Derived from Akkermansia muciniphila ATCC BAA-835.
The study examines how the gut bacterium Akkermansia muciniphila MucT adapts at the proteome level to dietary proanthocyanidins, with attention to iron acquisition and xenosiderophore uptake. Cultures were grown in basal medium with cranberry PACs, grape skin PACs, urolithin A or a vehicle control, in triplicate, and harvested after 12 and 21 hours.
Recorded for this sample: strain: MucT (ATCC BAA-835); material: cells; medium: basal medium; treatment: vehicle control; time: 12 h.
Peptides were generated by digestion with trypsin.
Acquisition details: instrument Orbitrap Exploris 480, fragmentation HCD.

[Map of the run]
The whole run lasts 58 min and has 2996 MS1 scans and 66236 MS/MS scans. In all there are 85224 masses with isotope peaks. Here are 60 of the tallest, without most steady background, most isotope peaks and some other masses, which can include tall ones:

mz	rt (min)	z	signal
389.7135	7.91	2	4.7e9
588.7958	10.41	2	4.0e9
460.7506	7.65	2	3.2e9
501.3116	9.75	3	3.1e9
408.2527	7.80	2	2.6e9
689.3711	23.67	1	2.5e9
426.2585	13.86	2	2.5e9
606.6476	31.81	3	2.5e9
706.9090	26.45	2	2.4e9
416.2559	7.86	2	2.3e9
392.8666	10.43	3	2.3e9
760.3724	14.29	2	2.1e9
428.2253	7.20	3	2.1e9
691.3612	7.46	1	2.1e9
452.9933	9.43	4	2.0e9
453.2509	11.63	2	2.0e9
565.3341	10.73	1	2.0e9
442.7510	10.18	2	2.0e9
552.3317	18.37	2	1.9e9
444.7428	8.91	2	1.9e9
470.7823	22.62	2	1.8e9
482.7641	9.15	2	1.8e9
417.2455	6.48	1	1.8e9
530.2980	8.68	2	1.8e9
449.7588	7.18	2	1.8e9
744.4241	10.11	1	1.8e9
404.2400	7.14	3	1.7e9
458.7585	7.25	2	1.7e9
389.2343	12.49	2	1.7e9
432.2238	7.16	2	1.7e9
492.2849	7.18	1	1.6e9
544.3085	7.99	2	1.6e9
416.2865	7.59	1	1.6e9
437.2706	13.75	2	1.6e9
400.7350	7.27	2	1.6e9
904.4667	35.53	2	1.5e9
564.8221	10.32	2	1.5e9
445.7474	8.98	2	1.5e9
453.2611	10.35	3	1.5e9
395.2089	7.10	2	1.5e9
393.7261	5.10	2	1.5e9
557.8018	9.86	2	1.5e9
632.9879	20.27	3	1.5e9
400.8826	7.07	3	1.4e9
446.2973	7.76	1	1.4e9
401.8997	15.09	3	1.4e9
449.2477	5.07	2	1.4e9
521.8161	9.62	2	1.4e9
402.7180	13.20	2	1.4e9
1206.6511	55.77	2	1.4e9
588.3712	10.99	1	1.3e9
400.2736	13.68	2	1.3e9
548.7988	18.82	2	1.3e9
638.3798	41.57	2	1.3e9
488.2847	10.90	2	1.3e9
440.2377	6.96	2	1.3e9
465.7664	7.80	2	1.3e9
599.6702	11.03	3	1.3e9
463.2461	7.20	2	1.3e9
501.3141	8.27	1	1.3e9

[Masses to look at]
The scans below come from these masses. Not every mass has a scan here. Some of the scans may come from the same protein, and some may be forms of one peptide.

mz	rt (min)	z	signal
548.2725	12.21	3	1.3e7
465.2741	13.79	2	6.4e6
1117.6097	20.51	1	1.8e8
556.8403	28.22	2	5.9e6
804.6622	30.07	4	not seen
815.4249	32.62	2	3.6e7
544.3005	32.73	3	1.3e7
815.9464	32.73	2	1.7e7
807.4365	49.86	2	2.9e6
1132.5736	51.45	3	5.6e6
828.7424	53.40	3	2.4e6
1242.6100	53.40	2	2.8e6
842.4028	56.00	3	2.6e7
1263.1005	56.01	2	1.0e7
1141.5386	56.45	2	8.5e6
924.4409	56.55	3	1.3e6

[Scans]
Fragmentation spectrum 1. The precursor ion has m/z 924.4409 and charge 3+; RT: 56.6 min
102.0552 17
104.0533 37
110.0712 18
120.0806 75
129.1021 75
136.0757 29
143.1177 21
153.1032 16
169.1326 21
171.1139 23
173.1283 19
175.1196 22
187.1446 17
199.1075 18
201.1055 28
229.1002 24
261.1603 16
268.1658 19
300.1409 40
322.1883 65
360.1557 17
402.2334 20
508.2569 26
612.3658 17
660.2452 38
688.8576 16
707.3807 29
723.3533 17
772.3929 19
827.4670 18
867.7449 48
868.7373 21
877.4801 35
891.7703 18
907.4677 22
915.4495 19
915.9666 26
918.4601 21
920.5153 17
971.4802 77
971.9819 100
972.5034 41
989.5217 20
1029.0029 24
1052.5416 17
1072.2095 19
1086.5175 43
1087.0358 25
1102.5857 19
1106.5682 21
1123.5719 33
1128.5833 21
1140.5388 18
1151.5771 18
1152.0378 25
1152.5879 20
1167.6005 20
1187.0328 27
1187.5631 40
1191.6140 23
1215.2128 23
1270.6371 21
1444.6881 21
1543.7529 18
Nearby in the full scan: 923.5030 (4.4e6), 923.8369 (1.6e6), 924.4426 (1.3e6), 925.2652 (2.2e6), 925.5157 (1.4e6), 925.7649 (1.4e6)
Proposed peptides:
1. VAPMAMNDPMGIVSSFMDAVAKADFR (confidence 0.99)
From: OmpA/MotB domain protein (Amuc_0682, B2UPY4)
Peak assignments: immonium M (104.0533), immonium F (120.0806), a(2) (143.1177), b(2)-H2O (153.1032), b(2) (171.1139), y(1) (175.1196), b(3) (268.1658), int. APM (300.1409), y(2) (322.1883), y(4) (508.2569), int. PMAMND (660.2452), y(6) (707.3807), y(14)++ (772.3929), y(24)+++ (867.7449), y(8) (877.4801), y(18)++ (971.4802), y(18)++ M+1 (971.9819), y(19)++ (1029.0029), y(10) (1123.5719), y(22)++ (1187.0328), y(11) (1270.6371), y(13) (1444.6881), y(14) (1543.7529)

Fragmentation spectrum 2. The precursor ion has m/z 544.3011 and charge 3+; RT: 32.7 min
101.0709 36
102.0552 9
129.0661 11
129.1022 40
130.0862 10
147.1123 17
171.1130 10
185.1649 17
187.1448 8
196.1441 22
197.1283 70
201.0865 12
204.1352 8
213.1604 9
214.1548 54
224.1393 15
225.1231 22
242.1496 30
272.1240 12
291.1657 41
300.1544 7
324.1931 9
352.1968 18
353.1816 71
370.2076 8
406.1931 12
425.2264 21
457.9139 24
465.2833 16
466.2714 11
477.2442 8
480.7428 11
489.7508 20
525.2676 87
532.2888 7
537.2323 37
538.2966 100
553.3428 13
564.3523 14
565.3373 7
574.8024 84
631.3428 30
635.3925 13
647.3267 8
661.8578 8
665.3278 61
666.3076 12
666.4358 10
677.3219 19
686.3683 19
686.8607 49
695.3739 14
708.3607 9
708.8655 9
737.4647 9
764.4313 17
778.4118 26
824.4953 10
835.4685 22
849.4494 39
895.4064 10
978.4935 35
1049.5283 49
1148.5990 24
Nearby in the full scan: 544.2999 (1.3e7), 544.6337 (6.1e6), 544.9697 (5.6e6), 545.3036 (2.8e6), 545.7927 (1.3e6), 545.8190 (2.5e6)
Proposed peptides:
1. QLQIVAEAIKMDSGK (confidence 0.99)
From: OmpA/MotB domain protein (Amuc_0682, B2UPY4)
Peak assignments: a(1) (101.0709), immonium E (102.0552), y(1)-H2O (129.1022), y(1)-NH3 (130.0862), y(1) (147.1123), int. VA (171.1130), int. IV-CO (185.1649), int. AE (201.0865), y(2) (204.1352), int. IV (213.1604), a(2) (214.1548), b(2)-H2O (224.1393), b(2)-NH3 (225.1231), b(2) (242.1496), int. AEA (272.1240), y(3) (291.1657), int. VAE (300.1544), b(3)-H2O (352.1968), b(3)-NH3 (353.1816), b(3) (370.2076), y(4) (406.1931), y(8)++ (425.2264), b(4)-H2O (465.2833), y(9)-H2O++ (480.7428), y(9)++ (489.7508), y(10)++ (525.2676), y(5) (537.2323), parent-H2O+++ (538.2966), b(5)-H2O (564.3523), b(5)-NH3 (565.3373), y(11)++ (574.8024), y(12)++ (631.3428), b(6)-H2O (635.3925), b(12)-H2O++ (661.8578), y(6) (665.3278), y(13)-H2O++ (686.3683), y(13)-NH3++ (686.8607), y(13)++ (695.3739), b(7)-H2O (764.4313), y(7) (778.4118), b(8)-H2O (835.4685), y(8) (849.4494), y(9) (978.4935), y(10) (1049.5283), y(11) (1148.5990)

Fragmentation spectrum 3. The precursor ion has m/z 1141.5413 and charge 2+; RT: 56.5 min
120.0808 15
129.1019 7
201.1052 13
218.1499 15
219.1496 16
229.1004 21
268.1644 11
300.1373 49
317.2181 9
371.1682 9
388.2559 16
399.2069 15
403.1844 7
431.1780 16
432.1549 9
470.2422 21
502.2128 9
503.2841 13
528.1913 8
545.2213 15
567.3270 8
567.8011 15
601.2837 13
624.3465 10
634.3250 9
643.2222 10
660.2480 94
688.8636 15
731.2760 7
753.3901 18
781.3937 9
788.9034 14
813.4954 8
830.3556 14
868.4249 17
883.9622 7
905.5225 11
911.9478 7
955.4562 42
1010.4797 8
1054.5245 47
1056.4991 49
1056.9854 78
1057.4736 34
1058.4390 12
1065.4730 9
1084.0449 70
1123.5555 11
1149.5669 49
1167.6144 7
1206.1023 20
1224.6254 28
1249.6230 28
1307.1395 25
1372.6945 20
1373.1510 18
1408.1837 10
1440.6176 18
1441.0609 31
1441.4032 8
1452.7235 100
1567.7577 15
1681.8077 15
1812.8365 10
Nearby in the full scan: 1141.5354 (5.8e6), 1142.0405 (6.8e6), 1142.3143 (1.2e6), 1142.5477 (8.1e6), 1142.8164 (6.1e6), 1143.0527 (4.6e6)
Against scan 1, the neutral mass is about 489.23 Da lighter. Recurring here: that scan's b(3). Moved by the same mass: that scan's y(6) to 218.1499 (y(2) here), y(8) to 388.2559 (y(4) here), y(10) to 634.3250 (y(6) here), y(11) to 781.3937 (y(7) here), y(13) to 955.4562 (y(9) here).
Proposed peptides:
1. VAPMAMNDPMGIVSSFMDAVAK (confidence 0.99)
From: OmpA/MotB domain protein (Amuc_0682, B2UPY4)
Peak assignments: immonium F (120.0808), y(1)-H2O (129.1019), y(2) (218.1499), b(3) (268.1644), int. APM (300.1373), y(3) (317.2181), y(4) (388.2559), b(4) (399.2069), int. PMAM (431.1780), int. AMND (432.1549), b(5) (470.2422), y(5) (503.2841), int. PMAMN (545.2213), b(6) (601.2837), y(6) (634.3250), int. PMAMND (660.2480), y(7) (781.3937), b(8) (830.3556), y(8) (868.4249), y(9) (955.4562), y(10) (1054.5245), y(20)++ (1056.4991), b(10) (1058.4390), y(11) (1167.6144), y(12) (1224.6254), y(14) (1452.7235), y(15) (1567.7577), y(16) (1681.8077), y(17) (1812.8365)

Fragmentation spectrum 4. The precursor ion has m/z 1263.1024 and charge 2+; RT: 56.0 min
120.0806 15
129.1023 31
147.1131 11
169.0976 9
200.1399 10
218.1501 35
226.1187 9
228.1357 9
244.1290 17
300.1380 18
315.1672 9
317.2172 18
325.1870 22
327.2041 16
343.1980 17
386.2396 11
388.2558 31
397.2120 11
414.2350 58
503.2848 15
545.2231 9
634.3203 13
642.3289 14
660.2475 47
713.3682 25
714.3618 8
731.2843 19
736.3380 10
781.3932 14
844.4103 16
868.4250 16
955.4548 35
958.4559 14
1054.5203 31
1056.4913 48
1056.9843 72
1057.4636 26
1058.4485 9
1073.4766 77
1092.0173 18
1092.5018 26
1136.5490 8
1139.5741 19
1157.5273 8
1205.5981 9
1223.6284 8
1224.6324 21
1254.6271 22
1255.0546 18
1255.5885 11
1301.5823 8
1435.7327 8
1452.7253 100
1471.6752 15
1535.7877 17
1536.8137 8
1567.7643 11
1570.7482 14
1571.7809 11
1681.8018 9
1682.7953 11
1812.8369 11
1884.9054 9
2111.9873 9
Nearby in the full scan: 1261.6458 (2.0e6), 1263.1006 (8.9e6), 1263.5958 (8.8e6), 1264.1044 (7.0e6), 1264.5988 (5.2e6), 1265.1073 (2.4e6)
Relative to scan 3, this peptide measures about 243.12 Da heavier. Shared peaks include that scan's y(9), y(10), y(12), y(14), y(15), y(16), y(17) and y(20)++. Shifted by that mass: scan 3's b(4) to 642.3289 (b(6) here), b(5) to 713.3682 (b(7) here), b(6) to 844.4103 (b(8) here), b(8) to 1073.4766 (b(10) here), b(10) to 1301.5823 (b(12) here).
Proposed peptides:
1. DKVAPMAMNDPMGIVSSFMDAVAK (confidence 0.99)
From: OmpA/MotB domain protein (Amuc_0682, B2UPY4)
Peak assignments: immonium F (120.0806), y(1)-H2O (129.1023), y(1) (147.1131), int. AP (169.0976), y(2)-H2O (200.1399), y(2) (218.1501), b(2)-H2O (226.1187), b(2) (244.1290), int. APM (300.1380), y(3) (317.2172), b(3)-H2O (325.1870), b(3) (343.1980), a(4) (386.2396), y(4) (388.2558), b(4)-NH3 (397.2120), b(4) (414.2350), y(5) (503.2848), int. PMAMN (545.2231), y(6) (634.3203), b(6) (642.3289), int. PMAMND (660.2475), b(7) (713.3682), b(14)++ (736.3380), y(7) (781.3932), b(8) (844.4103), y(8) (868.4250), y(9) (955.4548), b(9) (958.4559), y(10) (1054.5203), y(20)++ (1056.4913), y(20)++ M+1 (1056.9843), b(10) (1073.4766), y(21)++ (1092.0173), y(23)++ (1205.5981), y(12) (1224.6324), b(12) (1301.5823), y(14) (1452.7253), b(14) (1471.6752), y(15) (1567.7643), b(15) (1570.7482), y(16) (1681.8018), y(16) M+1 (1682.7953), y(17) (1812.8369), y(20) (2111.9873)

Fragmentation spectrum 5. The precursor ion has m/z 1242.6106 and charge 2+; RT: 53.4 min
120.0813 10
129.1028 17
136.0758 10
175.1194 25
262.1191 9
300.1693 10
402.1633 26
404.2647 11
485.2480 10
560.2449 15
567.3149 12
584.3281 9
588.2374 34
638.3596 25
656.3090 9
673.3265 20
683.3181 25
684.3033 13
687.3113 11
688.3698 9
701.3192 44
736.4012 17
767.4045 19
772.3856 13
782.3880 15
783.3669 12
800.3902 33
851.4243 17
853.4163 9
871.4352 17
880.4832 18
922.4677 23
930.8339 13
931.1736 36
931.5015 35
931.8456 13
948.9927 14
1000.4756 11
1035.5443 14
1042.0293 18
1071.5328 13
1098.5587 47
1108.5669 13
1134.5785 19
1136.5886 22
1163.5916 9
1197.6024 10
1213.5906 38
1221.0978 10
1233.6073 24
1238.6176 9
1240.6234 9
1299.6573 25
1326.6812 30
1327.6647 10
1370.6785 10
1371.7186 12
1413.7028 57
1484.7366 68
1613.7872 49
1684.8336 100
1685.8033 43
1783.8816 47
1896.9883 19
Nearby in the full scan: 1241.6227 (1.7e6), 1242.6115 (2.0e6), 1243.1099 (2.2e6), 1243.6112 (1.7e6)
Proposed peptides:
1. TDGQWLVAEASLDSMLEAYTKR (confidence 0.99)
From: OmpA/MotB domain protein (Amuc_0682, B2UPY4)
Peak assignments: immonium Y (136.0758), y(1) (175.1194), int. WL (300.1693), b(4) (402.1633), y(3) (404.2647), int. GQWL (485.2480), a(5) (560.2449), y(4) (567.3149), b(5) (588.2374), y(5) (638.3596), a(6) (673.3265), b(6)-H2O (683.3181), b(6)-NH3 (684.3033), b(6) (701.3192), y(6) (767.4045), b(7)-H2O (782.3880), b(7)-NH3 (783.3669), b(7) (800.3902), b(8)-H2O (853.4163), b(8) (871.4352), y(7) (880.4832), y(17)++ (948.9927), b(9) (1000.4756), y(18)++ (1042.0293), y(9) (1098.5587), y(20)++ (1134.5785), y(10) (1213.5906), parent-H2O++ (1233.6073), y(11) (1326.6812), y(12) (1413.7028), y(13) (1484.7366), y(14) (1613.7872), y(15) (1684.8336), y(16) (1783.8816), y(17) (1896.9883)

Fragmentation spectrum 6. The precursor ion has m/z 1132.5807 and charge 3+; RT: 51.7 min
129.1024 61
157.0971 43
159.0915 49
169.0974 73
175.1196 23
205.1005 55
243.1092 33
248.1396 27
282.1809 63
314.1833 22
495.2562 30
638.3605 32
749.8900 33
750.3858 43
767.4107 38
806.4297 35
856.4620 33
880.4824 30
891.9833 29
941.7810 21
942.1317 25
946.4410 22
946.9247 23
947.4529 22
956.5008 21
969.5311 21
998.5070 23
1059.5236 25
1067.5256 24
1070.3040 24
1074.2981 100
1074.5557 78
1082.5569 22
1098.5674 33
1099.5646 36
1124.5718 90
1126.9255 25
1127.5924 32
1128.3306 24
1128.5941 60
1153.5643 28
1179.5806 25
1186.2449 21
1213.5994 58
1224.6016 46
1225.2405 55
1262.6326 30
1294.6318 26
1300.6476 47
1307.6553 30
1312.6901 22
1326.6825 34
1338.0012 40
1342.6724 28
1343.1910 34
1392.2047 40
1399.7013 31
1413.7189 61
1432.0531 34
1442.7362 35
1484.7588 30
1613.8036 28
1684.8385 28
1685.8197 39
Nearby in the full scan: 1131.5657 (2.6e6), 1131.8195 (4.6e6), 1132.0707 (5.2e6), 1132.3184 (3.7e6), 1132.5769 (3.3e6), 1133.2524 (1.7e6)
Proposed peptides: unassigned

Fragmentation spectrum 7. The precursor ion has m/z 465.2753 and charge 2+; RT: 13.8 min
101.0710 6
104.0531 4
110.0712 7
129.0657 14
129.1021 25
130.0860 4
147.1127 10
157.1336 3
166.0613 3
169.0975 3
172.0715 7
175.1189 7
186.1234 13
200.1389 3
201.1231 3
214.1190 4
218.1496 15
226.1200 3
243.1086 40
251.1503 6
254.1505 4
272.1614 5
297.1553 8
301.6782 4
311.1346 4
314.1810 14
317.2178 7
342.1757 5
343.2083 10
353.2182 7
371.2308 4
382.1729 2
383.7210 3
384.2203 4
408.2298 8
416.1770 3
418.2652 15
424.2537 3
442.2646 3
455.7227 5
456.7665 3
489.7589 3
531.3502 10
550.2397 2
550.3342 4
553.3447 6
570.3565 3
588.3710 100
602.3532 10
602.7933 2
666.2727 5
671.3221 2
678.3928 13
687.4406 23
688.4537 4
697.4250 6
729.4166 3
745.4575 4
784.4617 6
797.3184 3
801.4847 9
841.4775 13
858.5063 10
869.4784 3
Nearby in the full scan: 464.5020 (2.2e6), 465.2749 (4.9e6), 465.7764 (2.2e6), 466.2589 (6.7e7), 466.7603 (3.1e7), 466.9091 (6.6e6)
Proposed peptides:
1. AGNVGLTVAK (confidence 0.99)
From: OmpA/MotB domain protein (Amuc_0682, B2UPY4)
Peak assignments: a(2) (101.0710), b(2) (129.0657), y(1)-H2O (129.1021), y(1)-NH3 (130.0860), y(1) (147.1127), int. GN (172.0715), int. NV-CO (186.1234), y(2)-H2O (200.1389), y(2)-NH3 (201.1231), int. NV (214.1190), y(2) (218.1496), b(3) (243.1086), int. GLT-H2O (254.1505), int. GLT (272.1614), a(4) (314.1810), y(3) (317.2178), b(4) (342.1757), int. VGLT (371.2308), b(5)-NH3 (382.1729), y(4) (418.2652), y(5) (531.3502), y(6)-H2O (570.3565), y(6) (588.3710), y(7) (687.4406), y(8)-NH3 (784.4617), y(8) (801.4847), y(9)-NH3 (841.4775), y(9) (858.5063)

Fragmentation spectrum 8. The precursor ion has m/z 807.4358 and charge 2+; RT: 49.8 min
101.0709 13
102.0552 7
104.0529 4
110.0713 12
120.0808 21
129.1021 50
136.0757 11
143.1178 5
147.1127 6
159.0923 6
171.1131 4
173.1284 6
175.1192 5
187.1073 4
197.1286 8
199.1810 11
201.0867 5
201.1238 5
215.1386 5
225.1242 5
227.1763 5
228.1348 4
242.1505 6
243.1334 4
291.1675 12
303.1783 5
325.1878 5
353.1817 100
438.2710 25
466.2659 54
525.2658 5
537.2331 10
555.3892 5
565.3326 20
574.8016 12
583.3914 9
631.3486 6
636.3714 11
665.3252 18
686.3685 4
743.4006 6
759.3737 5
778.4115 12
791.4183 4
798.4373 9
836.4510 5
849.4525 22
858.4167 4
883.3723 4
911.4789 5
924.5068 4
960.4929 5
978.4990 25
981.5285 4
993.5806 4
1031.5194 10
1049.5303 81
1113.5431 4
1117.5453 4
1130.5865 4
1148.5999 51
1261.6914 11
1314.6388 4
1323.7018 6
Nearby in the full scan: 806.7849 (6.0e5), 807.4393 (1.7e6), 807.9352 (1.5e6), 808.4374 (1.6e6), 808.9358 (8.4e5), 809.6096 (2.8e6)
Relative to scan 2, this peptide measures about 17.02 Da lighter. Shared peaks include scan 2's y(7), y(8), y(9), y(10), y(10)++, y(11), y(11)++ and y(12)++. Shifted by that mass: that scan's b(2) to 225.1242, b(3) to 353.1817.
Proposed peptides:
1. (pyro)-QLQIVAEAIKMDSGK (confidence 0.99)
From: OmpA/MotB domain protein (Amuc_0682, B2UPY4)
Peak assignments: immonium Q (101.0709), immonium E (102.0552), immonium M (104.0529), y(1)-H2O (129.1021), int. VA-CO (143.1178), y(1) (147.1127), int. VA (171.1131), y(2)-NH3 (187.1073), a(2) (197.1286), int. AE (201.0867), b(2) (225.1242), int. LQ (242.1505), y(3) (291.1675), a(3) (325.1878), b(3) (353.1817), a(4) (438.2710), b(4) (466.2659), y(10)++ (525.2658), y(5) (537.2331), b(5) (565.3326), y(11)++ (574.8016), y(12)++ (631.3486), b(6) (636.3714), y(6) (665.3252), y(13)-H2O++ (686.3685), y(14)-NH3++ (743.4006), y(7) (778.4115), parent-H2O++ (798.4373), b(8) (836.4510), y(8) (849.4525), y(9)-H2O (960.4929), y(9) (978.4990), y(10)-H2O (1031.5194), y(10) (1049.5303), y(11)-H2O (1130.5865), y(11) (1148.5999), y(12) (1261.6914), b(12) (1323.7018)

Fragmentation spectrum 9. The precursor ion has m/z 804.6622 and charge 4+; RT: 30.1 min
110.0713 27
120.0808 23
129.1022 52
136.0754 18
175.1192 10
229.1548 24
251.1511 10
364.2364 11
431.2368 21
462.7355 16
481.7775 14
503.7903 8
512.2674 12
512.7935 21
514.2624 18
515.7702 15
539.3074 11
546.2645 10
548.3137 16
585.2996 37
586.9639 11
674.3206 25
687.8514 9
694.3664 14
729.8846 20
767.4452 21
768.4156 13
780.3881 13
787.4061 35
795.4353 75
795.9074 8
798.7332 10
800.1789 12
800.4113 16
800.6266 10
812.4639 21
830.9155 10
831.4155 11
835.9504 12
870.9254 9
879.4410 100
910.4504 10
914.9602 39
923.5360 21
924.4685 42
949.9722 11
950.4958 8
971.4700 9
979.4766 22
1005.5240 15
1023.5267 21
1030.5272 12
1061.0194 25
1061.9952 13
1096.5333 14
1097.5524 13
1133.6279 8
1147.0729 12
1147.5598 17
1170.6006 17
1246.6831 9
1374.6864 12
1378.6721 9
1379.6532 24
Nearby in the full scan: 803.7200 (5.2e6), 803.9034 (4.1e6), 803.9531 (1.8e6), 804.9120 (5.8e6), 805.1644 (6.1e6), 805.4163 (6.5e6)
Proposed peptides:
1. LREDAPIKTAYEAPTNAGFFVHLQDAQGR (confidence 0.99)
From: OmpA/MotB domain protein (Amuc_0682, B2UPY4)
Peak assignments: immonium H (110.0713), immonium F (120.0808), immonium Y (136.0754), y(1) (175.1192), int. HL (251.1511), y(4) (431.2368), y(8)++ (462.7355), b(9)-H2O++ (503.7903), y(9)++ (512.2674), b(9)++ (512.7935), b(4) (514.2624), b(10)-H2O++ (539.3074), y(5) (546.2645), b(10)++ (548.3137), b(5) (585.2996), y(6) (674.3206), y(12)++ (687.8514), b(12)++ (694.3664), b(13)++ (729.8846), a(7) (767.4452), y(14)++ (780.3881), y(7) (787.4061), b(7) (795.4353), parent-NH3++++ (800.4113), y(15)++ (830.9155), y(15)++ M+1 (831.4155), y(16)-NH3++ (870.9254), y(16)++ (879.4410), y(17)++ (914.9602), b(8) (923.5360), y(8) (924.4685), b(18)++ (949.9722), y(18)++ (979.4766), y(9)-H2O (1005.5240), y(9) (1023.5267), y(19)++ (1061.0194), y(20)++ (1096.5333), y(10) (1170.6006), y(12) (1374.6864)

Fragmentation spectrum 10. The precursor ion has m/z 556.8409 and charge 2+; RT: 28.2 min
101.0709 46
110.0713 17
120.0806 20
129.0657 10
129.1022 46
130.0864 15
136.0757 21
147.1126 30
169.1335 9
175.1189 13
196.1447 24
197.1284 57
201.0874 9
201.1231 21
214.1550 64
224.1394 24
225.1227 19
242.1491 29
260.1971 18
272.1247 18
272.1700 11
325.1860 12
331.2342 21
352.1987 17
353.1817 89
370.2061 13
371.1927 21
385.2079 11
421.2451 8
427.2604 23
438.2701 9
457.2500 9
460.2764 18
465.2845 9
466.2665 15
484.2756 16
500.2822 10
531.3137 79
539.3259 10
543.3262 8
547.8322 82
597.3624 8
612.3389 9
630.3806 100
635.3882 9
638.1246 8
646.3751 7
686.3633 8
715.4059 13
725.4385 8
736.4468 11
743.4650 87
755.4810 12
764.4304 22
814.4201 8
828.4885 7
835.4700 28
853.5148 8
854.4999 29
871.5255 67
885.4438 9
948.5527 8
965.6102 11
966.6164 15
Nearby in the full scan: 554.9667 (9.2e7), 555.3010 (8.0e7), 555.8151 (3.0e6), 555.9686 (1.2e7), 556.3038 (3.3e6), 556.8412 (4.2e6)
Compared with scan 2, this peptide measures about 518.21 Da lighter. Recurring here: that scan's b(2), b(3) and y(1). Moved by the same mass: scan 2's y(7) to 260.1971 (y(2) here), y(8) to 331.2342 (y(3) here), y(9) to 460.2764 (y(4) here), y(10) to 531.3137 (y(5) here), y(11) to 630.3806 (y(6) here).
Proposed peptides:
1. QLQIVAEAIK (confidence 0.99)
From: OmpA/MotB domain protein (Amuc_0682, B2UPY4)
Peak assignments: a(1) (101.0709), y(1)-H2O (129.1022), y(1)-NH3 (130.0864), y(1) (147.1126), int. AE (201.0874), a(2) (214.1550), b(2)-H2O (224.1394), b(2)-NH3 (225.1227), b(2) (242.1491), y(2) (260.1971), int. AEA (272.1247), y(3) (331.2342), b(3)-H2O (352.1987), b(3)-NH3 (353.1817), b(3) (370.2061), int. VAEA (371.1927), int. AEAI (385.2079), y(8)-H2O++ (427.2604), y(4) (460.2764), b(4)-H2O (465.2845), b(4)-NH3 (466.2665), y(5) (531.3137), parent-H2O++ (547.8322), y(6) (630.3806), b(6)-H2O (635.3882), y(7) (743.4650), b(7)-H2O (764.4304), b(8)-H2O (835.4700), y(8)-H2O (853.5148), y(8)-NH3 (854.4999), y(8) (871.5255), b(9)-H2O (948.5527)

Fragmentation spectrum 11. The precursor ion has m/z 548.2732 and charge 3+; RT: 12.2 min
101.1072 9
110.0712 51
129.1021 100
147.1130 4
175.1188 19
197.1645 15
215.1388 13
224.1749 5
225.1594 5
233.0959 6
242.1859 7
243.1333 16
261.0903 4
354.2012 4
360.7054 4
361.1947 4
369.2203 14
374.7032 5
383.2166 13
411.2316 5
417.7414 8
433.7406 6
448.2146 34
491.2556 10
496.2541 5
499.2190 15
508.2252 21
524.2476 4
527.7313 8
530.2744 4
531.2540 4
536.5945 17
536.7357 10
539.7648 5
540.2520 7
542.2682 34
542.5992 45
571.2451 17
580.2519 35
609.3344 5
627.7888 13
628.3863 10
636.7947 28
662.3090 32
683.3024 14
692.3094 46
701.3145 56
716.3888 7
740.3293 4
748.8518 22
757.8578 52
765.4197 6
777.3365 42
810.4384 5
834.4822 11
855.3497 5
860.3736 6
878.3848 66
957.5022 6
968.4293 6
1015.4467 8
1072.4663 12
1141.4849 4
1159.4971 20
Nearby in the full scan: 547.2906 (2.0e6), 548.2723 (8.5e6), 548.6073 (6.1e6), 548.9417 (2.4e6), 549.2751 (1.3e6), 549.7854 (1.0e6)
Proposed peptides:
1. KLEISGHTDDVGSER (confidence 0.99)
From: OmpA/MotB domain protein (Amuc_0682, B2UPY4)
Peak assignments: a(1) (101.1072), immonium H (110.0712), y(1) (175.1188), int. LE-CO (215.1388), b(2)-H2O (224.1749), b(2)-NH3 (225.1594), b(2) (242.1859), int. LE (243.1333), b(3)-NH3 (354.2012), b(7)-NH3++ (374.7032), b(7)++ (383.2166), b(8)++ (433.7406), y(4) (448.2146), b(9)++ (491.2556), y(9)-H2O++ (499.2190), y(9)++ (508.2252), y(10)-H2O++ (527.7313), y(10)++ (536.7357), b(10)-H2O++ (539.7648), b(10)-NH3++ (540.2520), parent-H2O+++ (542.2682), parent-NH3+++ (542.5992), y(11)-H2O++ (571.2451), y(11)++ (580.2519), y(12)-H2O++ (627.7888), y(12)++ (636.7947), y(6) (662.3090), y(13)-H2O++ (692.3094), y(13)++ (701.3145), y(14)-H2O++ (748.8518), y(14)++ (757.8578), b(7) (765.4197), y(7) (777.3365), y(8)-H2O (860.3736), y(8) (878.3848), y(9) (1015.4467), y(10) (1072.4663), y(11)-H2O (1141.4849), y(11) (1159.4971)

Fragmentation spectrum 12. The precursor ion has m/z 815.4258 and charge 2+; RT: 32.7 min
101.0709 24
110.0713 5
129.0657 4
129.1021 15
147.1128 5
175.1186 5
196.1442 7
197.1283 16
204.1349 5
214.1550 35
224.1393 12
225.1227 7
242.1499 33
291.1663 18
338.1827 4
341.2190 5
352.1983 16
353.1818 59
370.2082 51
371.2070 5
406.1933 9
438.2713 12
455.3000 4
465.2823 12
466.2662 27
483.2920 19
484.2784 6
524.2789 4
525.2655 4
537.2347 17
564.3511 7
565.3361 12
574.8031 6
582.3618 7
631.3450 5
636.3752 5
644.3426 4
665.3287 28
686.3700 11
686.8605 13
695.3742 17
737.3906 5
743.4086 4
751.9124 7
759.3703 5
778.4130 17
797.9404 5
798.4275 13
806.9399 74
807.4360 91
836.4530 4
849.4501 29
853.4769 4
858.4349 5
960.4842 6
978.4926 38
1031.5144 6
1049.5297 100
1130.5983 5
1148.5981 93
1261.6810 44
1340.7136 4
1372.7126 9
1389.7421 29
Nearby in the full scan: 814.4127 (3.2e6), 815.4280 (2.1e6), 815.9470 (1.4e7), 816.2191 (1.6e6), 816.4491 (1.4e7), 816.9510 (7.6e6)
Against scan 8, this peptide measures about 15.98 Da heavier. Shared peaks include scan 8's b(2), b(3), b(4), b(5), b(6), b(8), y(1) and y(3).
Proposed peptides:
1. (pyro)-QLQIVAEAIKM(ox)DSGK (confidence 0.90)
From: OmpA/MotB domain protein (Amuc_0682, B2UPY4)
Peak assignments: immonium Q (101.0709), y(1)-H2O (129.1021), y(1) (147.1128), a(2) (197.1283), y(2) (204.1349), b(2) (225.1227), y(3) (291.1663), b(3) (353.1818), y(4) (406.1933), a(4) (438.2713), b(4) (466.2662), b(5) (565.3361), b(6) (636.3752), b(8) (836.4530)

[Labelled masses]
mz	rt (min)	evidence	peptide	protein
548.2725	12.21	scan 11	KLEISGHTDDVGSER	OmpA/MotB domain protein (B2UPY4)
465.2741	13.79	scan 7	AGNVGLTVAK	OmpA/MotB domain protein (B2UPY4)
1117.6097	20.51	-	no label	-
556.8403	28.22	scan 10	QLQIVAEAIK	OmpA/MotB domain protein (B2UPY4)
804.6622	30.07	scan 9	LREDAPIKTAYEAPTNAGFFVHLQDAQGR	OmpA/MotB domain protein (B2UPY4)
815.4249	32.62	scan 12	(pyro)-QLQIVAEAIKM(ox)DSGK	OmpA/MotB domain protein (B2UPY4)
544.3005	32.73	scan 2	QLQIVAEAIKMDSGK	OmpA/MotB domain protein (B2UPY4)
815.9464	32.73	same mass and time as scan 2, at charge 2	QLQIVAEAIKMDSGK	OmpA/MotB domain protein (B2UPY4)
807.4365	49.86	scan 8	(pyro)-QLQIVAEAIKMDSGK	OmpA/MotB domain protein (B2UPY4)
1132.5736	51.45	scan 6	no label	-
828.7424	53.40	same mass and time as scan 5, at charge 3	TDGQWLVAEASLDSMLEAYTKR	OmpA/MotB domain protein (B2UPY4)
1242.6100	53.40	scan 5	TDGQWLVAEASLDSMLEAYTKR	OmpA/MotB domain protein (B2UPY4)
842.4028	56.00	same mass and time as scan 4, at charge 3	DKVAPMAMNDPMGIVSSFMDAVAK	OmpA/MotB domain protein (B2UPY4)
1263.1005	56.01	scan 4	DKVAPMAMNDPMGIVSSFMDAVAK	OmpA/MotB domain protein (B2UPY4)
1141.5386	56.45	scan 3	VAPMAMNDPMGIVSSFMDAVAK	OmpA/MotB domain protein (B2UPY4)
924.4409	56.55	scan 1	VAPMAMNDPMGIVSSFMDAVAKADFR	OmpA/MotB domain protein (B2UPY4)

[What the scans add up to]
- Scans 1, 2, 3, 4, 5, 7, 8, 9, 10, 11 and 12: 9 peptides of OmpA/MotB domain protein (Amuc_0682, B2UPY4). These scans cover residues 187-214, 244-272, 274-305 and 344-373 of its 439 residues.